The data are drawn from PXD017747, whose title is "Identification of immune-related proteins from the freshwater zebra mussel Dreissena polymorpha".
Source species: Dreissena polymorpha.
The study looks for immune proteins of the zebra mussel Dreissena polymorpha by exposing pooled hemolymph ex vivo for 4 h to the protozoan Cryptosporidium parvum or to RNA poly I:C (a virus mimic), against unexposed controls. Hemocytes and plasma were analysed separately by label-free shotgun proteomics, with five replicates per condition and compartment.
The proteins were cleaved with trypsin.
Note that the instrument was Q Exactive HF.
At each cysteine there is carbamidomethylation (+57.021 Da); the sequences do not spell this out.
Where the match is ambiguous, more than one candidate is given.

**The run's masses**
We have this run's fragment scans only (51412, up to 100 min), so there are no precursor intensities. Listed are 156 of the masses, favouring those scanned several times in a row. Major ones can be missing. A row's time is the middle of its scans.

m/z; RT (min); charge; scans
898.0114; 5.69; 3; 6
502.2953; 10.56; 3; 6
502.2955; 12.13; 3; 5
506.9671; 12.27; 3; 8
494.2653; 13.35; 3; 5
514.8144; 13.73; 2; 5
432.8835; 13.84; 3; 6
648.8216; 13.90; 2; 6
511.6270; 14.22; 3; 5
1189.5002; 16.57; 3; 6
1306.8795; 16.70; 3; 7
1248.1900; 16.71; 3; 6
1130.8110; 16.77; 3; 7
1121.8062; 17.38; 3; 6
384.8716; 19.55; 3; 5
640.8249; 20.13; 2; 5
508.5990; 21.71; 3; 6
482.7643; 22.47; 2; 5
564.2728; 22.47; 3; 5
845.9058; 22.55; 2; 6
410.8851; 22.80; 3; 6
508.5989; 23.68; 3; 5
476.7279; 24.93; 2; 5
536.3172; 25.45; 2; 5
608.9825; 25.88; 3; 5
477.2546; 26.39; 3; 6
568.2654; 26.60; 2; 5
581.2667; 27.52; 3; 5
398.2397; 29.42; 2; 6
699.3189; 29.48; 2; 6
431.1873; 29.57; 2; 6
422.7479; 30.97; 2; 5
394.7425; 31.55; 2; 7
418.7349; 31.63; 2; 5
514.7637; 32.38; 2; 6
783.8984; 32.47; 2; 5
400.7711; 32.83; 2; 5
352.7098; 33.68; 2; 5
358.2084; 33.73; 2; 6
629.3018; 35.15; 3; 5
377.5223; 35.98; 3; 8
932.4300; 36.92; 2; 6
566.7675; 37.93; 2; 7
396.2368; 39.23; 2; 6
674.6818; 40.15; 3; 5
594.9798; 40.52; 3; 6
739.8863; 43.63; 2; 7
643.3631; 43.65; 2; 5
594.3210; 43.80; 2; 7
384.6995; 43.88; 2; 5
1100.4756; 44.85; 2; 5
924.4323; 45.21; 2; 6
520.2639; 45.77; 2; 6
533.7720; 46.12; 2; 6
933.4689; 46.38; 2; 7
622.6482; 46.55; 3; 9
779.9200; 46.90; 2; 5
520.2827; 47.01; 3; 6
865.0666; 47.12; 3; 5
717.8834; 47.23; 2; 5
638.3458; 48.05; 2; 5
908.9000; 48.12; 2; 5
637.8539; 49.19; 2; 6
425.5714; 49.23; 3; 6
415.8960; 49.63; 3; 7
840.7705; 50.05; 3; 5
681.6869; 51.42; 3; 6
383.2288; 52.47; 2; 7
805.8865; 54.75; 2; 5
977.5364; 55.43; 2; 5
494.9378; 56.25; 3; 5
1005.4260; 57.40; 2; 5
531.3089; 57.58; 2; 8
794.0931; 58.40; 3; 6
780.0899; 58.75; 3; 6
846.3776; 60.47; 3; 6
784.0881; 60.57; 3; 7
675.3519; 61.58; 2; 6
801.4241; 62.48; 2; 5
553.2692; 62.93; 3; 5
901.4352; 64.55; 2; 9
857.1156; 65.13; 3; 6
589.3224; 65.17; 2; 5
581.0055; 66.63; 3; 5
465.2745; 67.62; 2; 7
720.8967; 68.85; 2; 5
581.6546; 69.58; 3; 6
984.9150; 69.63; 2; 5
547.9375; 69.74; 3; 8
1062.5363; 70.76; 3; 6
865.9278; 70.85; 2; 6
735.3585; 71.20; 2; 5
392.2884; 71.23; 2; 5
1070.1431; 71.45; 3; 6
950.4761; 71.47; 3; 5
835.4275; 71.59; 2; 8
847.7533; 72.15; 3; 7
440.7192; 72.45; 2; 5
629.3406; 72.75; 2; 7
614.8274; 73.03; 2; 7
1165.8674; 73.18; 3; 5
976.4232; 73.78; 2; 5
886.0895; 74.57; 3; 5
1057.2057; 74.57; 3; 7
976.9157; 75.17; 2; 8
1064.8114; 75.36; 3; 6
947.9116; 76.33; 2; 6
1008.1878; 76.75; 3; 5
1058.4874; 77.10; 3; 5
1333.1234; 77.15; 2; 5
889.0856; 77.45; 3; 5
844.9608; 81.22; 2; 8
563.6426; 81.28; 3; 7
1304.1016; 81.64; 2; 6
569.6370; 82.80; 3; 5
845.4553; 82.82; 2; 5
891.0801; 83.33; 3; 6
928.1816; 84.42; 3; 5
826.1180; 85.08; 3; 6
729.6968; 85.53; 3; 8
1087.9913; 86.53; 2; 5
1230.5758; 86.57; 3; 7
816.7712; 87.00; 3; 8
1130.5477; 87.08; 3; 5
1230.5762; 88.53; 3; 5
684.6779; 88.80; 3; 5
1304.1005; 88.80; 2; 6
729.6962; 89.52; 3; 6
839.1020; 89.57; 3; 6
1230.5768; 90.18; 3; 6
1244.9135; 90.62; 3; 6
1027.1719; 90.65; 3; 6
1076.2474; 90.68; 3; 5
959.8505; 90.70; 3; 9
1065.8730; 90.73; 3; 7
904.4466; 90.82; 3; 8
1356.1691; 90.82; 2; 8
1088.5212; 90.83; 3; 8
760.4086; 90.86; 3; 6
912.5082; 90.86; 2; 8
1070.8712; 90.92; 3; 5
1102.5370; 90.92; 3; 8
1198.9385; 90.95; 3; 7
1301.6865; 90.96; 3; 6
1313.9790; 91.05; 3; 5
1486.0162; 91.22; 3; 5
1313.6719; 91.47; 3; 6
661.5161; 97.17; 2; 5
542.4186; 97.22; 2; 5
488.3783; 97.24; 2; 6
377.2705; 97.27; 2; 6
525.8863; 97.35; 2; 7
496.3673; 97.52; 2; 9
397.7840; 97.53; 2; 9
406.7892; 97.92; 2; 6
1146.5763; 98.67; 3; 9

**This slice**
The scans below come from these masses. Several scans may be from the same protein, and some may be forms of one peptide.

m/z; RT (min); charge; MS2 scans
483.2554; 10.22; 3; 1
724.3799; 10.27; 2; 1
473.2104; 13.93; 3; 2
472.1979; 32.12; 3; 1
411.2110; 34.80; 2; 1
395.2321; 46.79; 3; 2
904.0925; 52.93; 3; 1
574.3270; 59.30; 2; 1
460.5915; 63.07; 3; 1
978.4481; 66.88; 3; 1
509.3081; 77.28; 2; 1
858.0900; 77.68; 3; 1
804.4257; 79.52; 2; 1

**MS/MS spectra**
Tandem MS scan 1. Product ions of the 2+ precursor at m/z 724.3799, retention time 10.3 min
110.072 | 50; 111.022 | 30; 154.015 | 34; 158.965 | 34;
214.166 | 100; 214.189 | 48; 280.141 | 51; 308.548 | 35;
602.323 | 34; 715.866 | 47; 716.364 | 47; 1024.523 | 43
Assigned peaks: y6 at 602.32 | b3 at 280.14 | parent-NH3 2+ at 715.87 | imm(H) at 110.07 | parent-NH3 2+ isotope at 716.36
Peptide: AAHQGPAGRPSSVGR
Match confidence: low, 60%
Other candidates: anything else - low, 40%

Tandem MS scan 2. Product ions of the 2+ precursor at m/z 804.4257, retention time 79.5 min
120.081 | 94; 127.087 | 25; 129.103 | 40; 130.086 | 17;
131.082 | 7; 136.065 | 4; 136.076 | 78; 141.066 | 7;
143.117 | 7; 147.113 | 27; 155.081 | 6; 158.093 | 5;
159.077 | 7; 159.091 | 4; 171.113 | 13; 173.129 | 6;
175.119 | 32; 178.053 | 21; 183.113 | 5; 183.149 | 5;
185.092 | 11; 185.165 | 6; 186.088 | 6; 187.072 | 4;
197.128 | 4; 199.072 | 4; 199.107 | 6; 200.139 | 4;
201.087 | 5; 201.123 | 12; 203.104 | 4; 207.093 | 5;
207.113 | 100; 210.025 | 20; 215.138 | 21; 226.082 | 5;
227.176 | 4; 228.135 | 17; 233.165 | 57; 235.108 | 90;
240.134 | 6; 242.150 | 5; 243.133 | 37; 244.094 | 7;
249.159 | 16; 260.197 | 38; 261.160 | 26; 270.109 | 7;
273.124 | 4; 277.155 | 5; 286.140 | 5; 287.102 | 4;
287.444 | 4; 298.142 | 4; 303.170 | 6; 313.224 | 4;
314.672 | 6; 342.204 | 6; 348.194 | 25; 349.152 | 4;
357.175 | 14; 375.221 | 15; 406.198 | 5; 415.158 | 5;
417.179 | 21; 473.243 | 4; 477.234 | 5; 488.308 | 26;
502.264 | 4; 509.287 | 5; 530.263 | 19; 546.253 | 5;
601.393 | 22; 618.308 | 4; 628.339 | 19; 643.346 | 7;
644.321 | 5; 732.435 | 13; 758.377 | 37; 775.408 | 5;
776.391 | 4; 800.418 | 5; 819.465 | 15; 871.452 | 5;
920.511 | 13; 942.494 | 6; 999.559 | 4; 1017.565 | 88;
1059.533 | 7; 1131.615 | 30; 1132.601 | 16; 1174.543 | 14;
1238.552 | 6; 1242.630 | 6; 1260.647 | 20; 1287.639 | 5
Assigned peaks: y1 at 147.11 | y2 at 260.20 | y3 at 375.22 | y4 at 488.31 | y5 at 601.39 | y6 at 732.44 | y7 at 819.47 | y8 at 920.51 | y9 at 1017.57 | y9 2+ at 509.29 | y10 at 1131.62 | y11 at 1260.65 | b2 at 235.11 | b3 at 348.19 | b4 at 477.23 | y1-H2O at 129.10 | y1-NH3 at 130.09 | y9-H2O at 999.56 | y11-H2O at 1242.63 | a2 at 207.11 | int. PT-CO at 171.11 | int. PT at 199.11 | int. LE-CO at 215.14 | int. EN-H2O at 226.08 | int. IL at 227.18 | int. LE at 243.13 | int. EN at 244.09 | int. YL-CO at 249.16 | int. YL at 277.16 | int. PTS at 286.14 | int. ILD at 342.20 | int. LEN at 357.18 | int. YLE at 406.20 | int. PTSM at 417.18 | int. MILD at 473.24 | int. PTSMI at 530.26 | int. PTSMIL at 643.35 | imm(Y) at 136.08
Peptide: AYLENPTSMILDLK
Match confidence: fairly high, 90%

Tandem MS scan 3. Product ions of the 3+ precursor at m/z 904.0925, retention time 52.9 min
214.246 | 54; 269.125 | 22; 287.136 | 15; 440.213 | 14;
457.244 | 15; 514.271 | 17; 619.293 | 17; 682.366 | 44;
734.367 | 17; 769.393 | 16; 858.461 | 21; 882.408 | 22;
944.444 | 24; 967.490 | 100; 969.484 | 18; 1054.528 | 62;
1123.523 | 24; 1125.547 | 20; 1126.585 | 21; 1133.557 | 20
Assigned peaks: y5 at 514.27 | y7 at 682.37 | y8 at 769.39 | y10 at 967.49 | y11 at 1054.53 | y12 at 1125.55 | b3 at 287.14 | b5 at 457.24 | b3-H2O at 269.13 | b5-NH3 at 440.21
Peptide: NATLGLNDPDADADQAASPTSPAGPNAR with an M+3 precursor
Match confidence: fairly high, 85%
Other candidates: anything else - very low, 15%

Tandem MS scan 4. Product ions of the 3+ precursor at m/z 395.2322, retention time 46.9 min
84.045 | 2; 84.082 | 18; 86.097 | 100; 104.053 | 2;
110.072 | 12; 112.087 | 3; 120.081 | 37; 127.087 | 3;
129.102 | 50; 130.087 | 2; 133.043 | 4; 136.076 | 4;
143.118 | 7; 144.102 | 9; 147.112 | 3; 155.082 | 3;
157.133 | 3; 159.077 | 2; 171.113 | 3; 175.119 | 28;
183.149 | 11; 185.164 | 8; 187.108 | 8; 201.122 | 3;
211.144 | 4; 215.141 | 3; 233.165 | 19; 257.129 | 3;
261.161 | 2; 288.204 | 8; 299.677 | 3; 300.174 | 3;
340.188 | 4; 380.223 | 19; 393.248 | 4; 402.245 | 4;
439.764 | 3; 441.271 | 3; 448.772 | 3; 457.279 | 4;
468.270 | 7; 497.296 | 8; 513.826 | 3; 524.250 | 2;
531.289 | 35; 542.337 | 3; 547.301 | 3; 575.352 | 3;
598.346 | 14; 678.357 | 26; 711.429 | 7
Assigned peaks: y1 at 175.12 | y2 at 288.20 | y4 at 598.35 | y4 2+ at 299.68 | y5 at 711.43 | b2 2+ at 129.10 | int. FL-CO at 233.17 | int. FL at 261.16 | imm(E-H2O) at 84.05 | imm(K-NH3) at 84.08 | imm(L/I) at 86.10 | imm(R-NH3) at 112.09 | imm(F) at 120.08 | imm(Y) at 136.08
Peptide: KKESLYFLR
Match confidence: fairly high, 90%

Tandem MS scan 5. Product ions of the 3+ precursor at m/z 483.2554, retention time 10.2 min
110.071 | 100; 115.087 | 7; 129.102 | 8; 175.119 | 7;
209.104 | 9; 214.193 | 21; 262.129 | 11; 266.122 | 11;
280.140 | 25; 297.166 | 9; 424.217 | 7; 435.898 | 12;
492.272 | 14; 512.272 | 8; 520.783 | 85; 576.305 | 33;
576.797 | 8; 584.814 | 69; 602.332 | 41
Assigned peaks: y1 at 175.12 | y10 2+ at 492.27 | y11 2+ at 520.78 | y12 2+ at 584.81 | y13 3+ at 435.90 | b3 at 280.14 | y11-NH3 2+ at 512.27 | y12-NH3 2+ at 576.31 | b3-H2O at 262.13 | a2 at 115.09 | int. AH at 209.10 | int. HQ at 266.12 | imm(H) at 110.07
Peptide: AAHQGPAGRPSSVGR
Match confidence: fairly high, 90%

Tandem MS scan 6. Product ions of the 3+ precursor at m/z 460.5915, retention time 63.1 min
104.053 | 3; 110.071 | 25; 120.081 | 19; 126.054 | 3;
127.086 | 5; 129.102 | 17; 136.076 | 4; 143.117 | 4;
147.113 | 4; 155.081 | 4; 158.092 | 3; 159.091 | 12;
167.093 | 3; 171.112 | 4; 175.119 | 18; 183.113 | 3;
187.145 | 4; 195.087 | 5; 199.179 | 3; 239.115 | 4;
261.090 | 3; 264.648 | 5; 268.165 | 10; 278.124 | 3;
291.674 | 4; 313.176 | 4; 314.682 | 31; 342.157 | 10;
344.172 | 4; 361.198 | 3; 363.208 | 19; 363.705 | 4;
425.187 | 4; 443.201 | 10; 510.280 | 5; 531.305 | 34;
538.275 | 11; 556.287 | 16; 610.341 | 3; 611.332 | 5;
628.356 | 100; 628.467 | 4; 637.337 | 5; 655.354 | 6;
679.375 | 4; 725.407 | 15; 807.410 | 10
Assigned peaks: y1 at 175.12 | y2 at 361.20 | y4 at 531.31 | y5 at 628.36 | y5 2+ at 314.68 | y6 at 725.41 | y6 2+ at 363.21 | b3 at 342.16 | b4 at 443.20 | b5 at 556.29 | b6 at 655.35 | b10 2+ at 510.28 | y1-NH3 at 158.09 | y2-NH3 at 344.17 | y5-NH3 at 611.33 | b4-H2O at 425.19 | b5-H2O at 538.28 | b6-H2O at 637.34 | int. PG-CO at 127.09 | int. GL-CO at 143.12 | int. PG at 155.08 | int. GH-CO at 167.09 | int. GL at 171.11 | int. GH at 195.09 | int. HT at 239.12 | int. PGL at 268.17 | imm(H) at 110.07 | imm(F) at 120.08 | imm(W) at 159.09
Peptide: FGHTLVPPGLWR
Match confidence: high, 99%

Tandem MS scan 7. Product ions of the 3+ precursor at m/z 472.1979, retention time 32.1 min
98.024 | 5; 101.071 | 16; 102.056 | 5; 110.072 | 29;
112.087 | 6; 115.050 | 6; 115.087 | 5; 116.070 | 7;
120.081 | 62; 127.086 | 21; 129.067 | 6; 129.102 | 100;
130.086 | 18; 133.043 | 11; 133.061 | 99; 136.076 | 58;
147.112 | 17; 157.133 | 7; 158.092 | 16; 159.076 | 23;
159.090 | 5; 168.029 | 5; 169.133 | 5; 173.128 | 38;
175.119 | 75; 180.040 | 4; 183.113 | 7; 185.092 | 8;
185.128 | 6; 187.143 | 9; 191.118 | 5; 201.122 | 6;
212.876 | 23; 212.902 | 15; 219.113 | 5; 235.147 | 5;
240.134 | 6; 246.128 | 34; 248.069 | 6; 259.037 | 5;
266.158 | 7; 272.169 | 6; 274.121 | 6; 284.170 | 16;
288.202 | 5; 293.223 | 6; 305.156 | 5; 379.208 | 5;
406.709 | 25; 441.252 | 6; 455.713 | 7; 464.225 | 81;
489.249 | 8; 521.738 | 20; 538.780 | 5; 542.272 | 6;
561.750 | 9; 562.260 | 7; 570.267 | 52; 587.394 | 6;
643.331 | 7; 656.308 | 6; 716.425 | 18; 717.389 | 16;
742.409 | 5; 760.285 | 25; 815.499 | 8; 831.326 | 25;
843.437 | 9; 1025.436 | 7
Assigned peaks: y1 at 175.12 | y3 at 379.21 | y4 at 542.27 | y5 at 656.31 | y6 2+ at 406.71 | y7 2+ at 464.23 | y8 2+ at 521.74 | y9 2+ at 570.27 | y1-NH3 at 158.09 | y2-NH3 at 305.16 | y7-NH3 2+ at 455.71 | y8-NH3 at 1025.44 | y9-NH3 2+ at 561.75 | a2 at 248.07 | imm(R-NH3) at 112.09 | imm(F) at 120.08 | imm(C(cam)) at 133.04 | imm(Y) at 136.08
Peptide: DCPDDRNYGFR
Match confidence: high, 99%

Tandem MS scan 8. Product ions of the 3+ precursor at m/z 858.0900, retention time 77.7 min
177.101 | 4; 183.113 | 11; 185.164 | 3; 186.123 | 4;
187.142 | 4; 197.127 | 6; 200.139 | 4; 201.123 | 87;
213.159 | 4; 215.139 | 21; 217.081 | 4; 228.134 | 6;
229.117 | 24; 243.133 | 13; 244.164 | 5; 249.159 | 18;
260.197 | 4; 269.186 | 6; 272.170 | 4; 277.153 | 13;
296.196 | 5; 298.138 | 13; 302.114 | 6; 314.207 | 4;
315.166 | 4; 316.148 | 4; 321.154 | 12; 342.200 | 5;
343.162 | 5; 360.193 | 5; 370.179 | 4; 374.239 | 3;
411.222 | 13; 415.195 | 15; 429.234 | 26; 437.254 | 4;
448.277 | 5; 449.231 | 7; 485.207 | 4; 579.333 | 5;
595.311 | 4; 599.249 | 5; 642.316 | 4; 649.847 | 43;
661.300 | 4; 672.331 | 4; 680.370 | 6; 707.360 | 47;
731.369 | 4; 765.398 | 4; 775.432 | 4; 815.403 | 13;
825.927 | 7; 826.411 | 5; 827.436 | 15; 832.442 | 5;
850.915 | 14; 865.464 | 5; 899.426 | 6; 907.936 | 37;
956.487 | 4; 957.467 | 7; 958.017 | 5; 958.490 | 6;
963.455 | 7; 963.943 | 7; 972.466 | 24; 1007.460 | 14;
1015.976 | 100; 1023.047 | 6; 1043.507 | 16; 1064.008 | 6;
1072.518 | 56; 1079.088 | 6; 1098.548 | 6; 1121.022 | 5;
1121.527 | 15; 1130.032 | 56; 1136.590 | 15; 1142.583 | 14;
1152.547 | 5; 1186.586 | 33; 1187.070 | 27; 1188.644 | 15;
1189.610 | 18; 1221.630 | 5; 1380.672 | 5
Assigned peaks: y3 at 437.25 | y5 at 579.33 | y6 at 680.37 | y7 at 827.44 | y8 at 956.49 | y9 at 1043.51 | y10 at 1142.58 | y11 2+ at 649.85 | y12 2+ at 707.36 | y14 2+ at 815.40 | y15 2+ at 850.92 | y16 2+ at 907.94 | y17 2+ at 972.47 | y18 2+ at 1015.98 | y19 2+ at 1072.52 | y20 2+ at 1130.03 | y21 2+ at 1186.59 | b2 at 201.12 | b3 at 314.21 | b4 at 429.23 | y2-NH3 at 321.15 | y16-NH3 2+ at 899.43 | y17-H2O 2+ at 963.46 | y17-NH3 2+ at 963.94 | y18-NH3 2+ at 1007.46 | y19-NH3 2+ at 1064.01 | y20-H2O 2+ at 1121.02 | y20-NH3 2+ at 1121.53 | b2-H2O at 183.11 | b3-H2O at 296.20 | b4-H2O at 411.22 | int. SE at 217.08 | int. LD at 229.12 | int. DLS-H2O at 298.14 | int. DLS at 316.15 | int. LLD at 342.20
Peptide: SLLDLSENATDDRVSEFTAAVYR
Match confidence: high, 99%

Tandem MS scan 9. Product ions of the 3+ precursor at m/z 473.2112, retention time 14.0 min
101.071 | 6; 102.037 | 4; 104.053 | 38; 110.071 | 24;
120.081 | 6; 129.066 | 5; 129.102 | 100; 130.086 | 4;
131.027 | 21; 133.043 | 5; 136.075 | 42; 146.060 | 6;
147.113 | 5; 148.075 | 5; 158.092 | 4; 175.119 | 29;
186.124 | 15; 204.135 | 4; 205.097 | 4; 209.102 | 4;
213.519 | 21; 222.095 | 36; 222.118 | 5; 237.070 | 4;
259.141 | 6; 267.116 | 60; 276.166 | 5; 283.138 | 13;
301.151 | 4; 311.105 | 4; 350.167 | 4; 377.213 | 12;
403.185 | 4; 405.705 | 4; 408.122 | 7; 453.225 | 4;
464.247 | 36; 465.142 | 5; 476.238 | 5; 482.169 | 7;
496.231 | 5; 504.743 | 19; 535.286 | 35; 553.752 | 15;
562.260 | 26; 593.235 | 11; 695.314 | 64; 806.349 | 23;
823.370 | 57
Assigned peaks: y1 at 175.12 | y2 at 276.17 | y3 at 377.21 | y4 at 464.25 | y5 at 535.29 | y6 at 695.31 | y1-NH3 at 158.09 | y2-NH3 at 259.14 | imm(M) at 104.05 | imm(C(cam)) at 133.04 | imm(Y) at 136.08
Peptide: [Acetyl]-MYNGKSCASTTR
Match confidence: fairly high, 90%

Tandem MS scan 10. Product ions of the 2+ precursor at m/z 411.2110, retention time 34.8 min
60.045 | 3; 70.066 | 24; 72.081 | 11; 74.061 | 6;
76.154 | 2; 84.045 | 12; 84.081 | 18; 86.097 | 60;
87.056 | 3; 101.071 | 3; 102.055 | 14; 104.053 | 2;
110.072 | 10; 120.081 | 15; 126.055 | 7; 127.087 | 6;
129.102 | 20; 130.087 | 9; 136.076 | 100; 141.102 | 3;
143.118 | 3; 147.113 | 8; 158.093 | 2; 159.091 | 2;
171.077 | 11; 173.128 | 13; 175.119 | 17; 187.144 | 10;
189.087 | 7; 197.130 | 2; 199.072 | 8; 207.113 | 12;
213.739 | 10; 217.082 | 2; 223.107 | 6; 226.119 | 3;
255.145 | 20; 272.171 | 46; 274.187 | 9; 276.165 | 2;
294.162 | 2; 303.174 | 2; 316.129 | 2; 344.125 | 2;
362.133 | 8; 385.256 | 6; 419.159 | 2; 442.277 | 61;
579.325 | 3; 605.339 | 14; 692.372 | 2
Assigned peaks: y1 at 175.12 | y2 at 272.17 | y3 at 385.26 | y4 at 442.28 | y5 at 605.34 | y5 2+ at 303.17 | y6 at 692.37 | b2 at 217.08 | y1-NH3 at 158.09 | y2-NH3 at 255.15 | b2-H2O at 199.07 | b3-H2O at 362.13 | b4-H2O at 419.16 | a1 at 102.06 | a2 at 189.09 | imm(S) at 60.05 | imm(P) at 70.07 | imm(E-H2O) at 84.05 | imm(L/I) at 86.10 | imm(Y) at 136.08
Peptide: ESYGLPR
Match confidence: high, 99%

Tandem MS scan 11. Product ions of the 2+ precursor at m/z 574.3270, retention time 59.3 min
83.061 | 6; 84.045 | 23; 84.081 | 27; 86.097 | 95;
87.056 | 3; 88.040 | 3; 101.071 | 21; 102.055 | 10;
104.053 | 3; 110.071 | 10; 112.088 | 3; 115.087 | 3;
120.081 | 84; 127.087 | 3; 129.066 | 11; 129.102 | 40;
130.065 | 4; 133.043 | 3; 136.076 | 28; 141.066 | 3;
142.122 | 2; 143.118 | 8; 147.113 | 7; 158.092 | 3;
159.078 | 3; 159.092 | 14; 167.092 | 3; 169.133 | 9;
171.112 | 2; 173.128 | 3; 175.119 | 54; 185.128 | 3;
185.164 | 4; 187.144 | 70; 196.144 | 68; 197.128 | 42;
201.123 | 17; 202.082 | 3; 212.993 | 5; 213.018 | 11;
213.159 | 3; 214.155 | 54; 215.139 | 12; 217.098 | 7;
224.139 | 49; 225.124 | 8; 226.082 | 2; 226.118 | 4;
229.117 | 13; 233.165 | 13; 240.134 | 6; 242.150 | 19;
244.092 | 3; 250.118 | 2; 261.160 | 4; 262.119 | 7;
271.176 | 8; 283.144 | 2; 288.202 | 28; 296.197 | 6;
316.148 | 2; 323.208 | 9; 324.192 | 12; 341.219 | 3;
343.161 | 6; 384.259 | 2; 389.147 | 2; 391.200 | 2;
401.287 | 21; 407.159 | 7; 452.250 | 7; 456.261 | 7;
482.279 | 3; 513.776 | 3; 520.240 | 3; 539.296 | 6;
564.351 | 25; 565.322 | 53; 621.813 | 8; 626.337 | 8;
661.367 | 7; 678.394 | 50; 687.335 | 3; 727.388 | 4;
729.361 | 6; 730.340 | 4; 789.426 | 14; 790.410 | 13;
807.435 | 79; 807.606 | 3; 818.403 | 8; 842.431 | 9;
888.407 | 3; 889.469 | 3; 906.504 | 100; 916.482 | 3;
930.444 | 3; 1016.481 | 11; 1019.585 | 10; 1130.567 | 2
Assigned peaks: y1 at 175.12 | y2 at 288.20 | y3 at 401.29 | y4 at 564.35 | y5 at 678.39 | y6 at 807.44 | y7 at 906.50 | y8 at 1019.59 | b2 at 242.15 | b3 at 341.22 | y1-NH3 at 158.09 | y2-NH3 at 271.18 | y3-NH3 at 384.26 | y5-NH3 at 661.37 | y6-H2O at 789.43 | y6-NH3 at 790.41 | y7-NH3 at 889.47 | b2-H2O at 224.14 | b2-NH3 at 225.12 | b3-H2O at 323.21 | b3-NH3 at 324.19 | b4-H2O at 452.25 | b6-H2O at 729.36 | b6-NH3 at 730.34 | a1 at 101.07 | a2 at 214.16 | parent-H2O 2+ at 565.32 | int. LV-CO at 185.16 | int. VE-CO at 201.12 | int. LV at 213.16 | int. EN-H2O at 226.08 | int. VE at 229.12 | int. EN at 244.09 | int. VEN at 343.16 | int. ENY-H2O at 389.15 | int. NYI at 391.20 | int. ENY at 407.16 | int. ENYI at 520.24 | imm(E-H2O) at 84.05 | imm(L/I) at 86.10 | imm(N) at 87.06 | imm(E) at 102.06 | imm(R-NH3) at 112.09 | imm(Y) at 136.08
Peptide: QLVENYILR
Match confidence: high, 99%

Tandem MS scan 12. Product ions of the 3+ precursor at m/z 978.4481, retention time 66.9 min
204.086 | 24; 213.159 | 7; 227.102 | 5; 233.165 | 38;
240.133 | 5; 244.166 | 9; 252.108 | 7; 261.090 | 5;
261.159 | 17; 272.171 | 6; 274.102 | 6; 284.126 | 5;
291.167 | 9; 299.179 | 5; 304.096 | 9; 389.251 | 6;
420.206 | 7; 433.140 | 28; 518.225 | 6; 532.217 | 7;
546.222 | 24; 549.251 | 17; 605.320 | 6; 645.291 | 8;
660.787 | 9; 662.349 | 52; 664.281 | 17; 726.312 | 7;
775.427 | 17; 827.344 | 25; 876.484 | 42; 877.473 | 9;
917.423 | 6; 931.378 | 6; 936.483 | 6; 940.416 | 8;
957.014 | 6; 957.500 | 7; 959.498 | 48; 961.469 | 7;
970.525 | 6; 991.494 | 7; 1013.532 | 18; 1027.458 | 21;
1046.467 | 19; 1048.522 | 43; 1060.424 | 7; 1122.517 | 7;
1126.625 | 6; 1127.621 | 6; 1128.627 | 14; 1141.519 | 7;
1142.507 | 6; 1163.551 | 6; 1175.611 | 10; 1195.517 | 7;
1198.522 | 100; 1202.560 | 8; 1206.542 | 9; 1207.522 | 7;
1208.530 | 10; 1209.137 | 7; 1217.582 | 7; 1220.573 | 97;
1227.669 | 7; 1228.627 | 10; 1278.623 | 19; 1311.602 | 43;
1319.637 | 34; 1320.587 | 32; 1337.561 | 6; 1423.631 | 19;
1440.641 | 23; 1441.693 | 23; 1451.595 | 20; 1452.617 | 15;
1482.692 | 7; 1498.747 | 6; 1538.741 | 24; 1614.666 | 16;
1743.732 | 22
Assigned peaks: y3 at 389.25 | y5 at 605.32 | y6 at 662.35 | y7 at 775.43 | y8 at 876.48 | y9 at 991.49 | y10 at 1048.52 | y11 at 1163.55 | y12 at 1220.57 | y13 at 1319.64 | y14 at 1482.69 | b2 at 261.16 | b10 at 1206.54 | b11 at 1320.59 | b11 2+ at 660.79 | b12 at 1451.60 | b12 2+ at 726.31 | b13 at 1614.67 | b22 2+ at 1208.53 | y12-H2O at 1202.56 | a2 at 233.17 | int. GDT at 274.10
Peptide: IFEEGDTREENMYVGDGDTLGSELTR
Match confidence: fairly high, 90%

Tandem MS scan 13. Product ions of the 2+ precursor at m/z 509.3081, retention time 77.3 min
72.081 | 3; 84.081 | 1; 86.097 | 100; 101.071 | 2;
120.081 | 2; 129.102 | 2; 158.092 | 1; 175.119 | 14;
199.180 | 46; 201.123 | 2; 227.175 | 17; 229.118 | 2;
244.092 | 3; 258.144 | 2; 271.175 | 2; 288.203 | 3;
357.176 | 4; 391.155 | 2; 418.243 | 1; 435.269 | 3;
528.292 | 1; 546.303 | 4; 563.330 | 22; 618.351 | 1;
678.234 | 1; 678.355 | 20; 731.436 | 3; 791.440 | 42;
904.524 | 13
Assigned peaks: y1 at 175.12 | y2 at 288.20 | y3 at 435.27 | y4 at 563.33 | y5 at 678.36 | y6 at 791.44 | y7 at 904.52 | b2 at 227.18 | y1-NH3 at 158.09 | y2-NH3 at 271.18 | y3-NH3 at 418.24 | y4-NH3 at 546.30 | a2 at 199.18 | int. LD-CO at 201.12 | int. LD at 229.12 | int. DQ at 244.09 | int. LDQ at 357.18 | imm(L/I) at 86.10 | imm(Q) at 101.07 | imm(F) at 120.08
Peptide: ILLDQFLR
Match confidence: high, 99%

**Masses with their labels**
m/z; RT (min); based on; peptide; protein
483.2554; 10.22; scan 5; AAHQGPAGRPSSVGR; NAD(P)H oxidase (H2O2-forming) (A0A9D4KQH8)
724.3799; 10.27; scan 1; AAHQGPAGRPSSVGR (uncertain); NAD(P)H oxidase (H2O2-forming) (A0A9D4KQH8), if the peptide is right
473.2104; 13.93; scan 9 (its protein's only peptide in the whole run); [Acetyl]-MYNGKSCASTTR; Uncharacterized protein (A0A9D4CIF8) (rests on one peptide)
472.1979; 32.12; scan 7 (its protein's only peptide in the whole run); DCPDDRNYGFR; Uncharacterized protein (A0A9D4RYB1) (rests on one peptide)
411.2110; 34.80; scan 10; ESYGLPR; NAD(P)H oxidase (H2O2-forming) (A0A9D4KQH8)
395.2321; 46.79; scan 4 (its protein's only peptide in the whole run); KKESLYFLR; Uncharacterized protein (A0A9D4CU77) (rests on one peptide)
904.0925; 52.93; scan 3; NATLGLNDPDADADQAASPTSPAGPNAR with an M+3 precursor; NAD(P)H oxidase (H2O2-forming) (A0A9D4KQH8)
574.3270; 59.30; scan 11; QLVENYILR; NAD(P)H oxidase (H2O2-forming) (A0A9D4KQH8)
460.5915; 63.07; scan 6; FGHTLVPPGLWR; NAD(P)H oxidase (H2O2-forming) (A0A9D4KQH8)
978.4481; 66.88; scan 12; IFEEGDTREENMYVGDGDTLGSELTR; NAD(P)H oxidase (H2O2-forming) (A0A9D4KQH8)
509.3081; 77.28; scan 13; ILLDQFLR; NAD(P)H oxidase (H2O2-forming) (A0A9D4KQH8)
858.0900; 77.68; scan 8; SLLDLSENATDDRVSEFTAAVYR; NAD(P)H oxidase (H2O2-forming) (A0A9D4KQH8)
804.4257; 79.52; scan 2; AYLENPTSMILDLK; Dihydrolipoamide acetyltransferase component of pyruvate dehydrogenase complex (A0A9D4L3F9)

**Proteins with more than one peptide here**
- Scans 3, 5, 6, 8, 10, 11, 12 and 13: 8 peptides of NAD(P)H oxidase (H2O2-forming) (DPMN_117365, A0A9D4KQH8). These scans cover residues 76-90, 355-366, 465-471, 527-534, 796-804, 826-851, 934-956 and 986-1013 of its 1617 residues. Scan 1 may belong here too.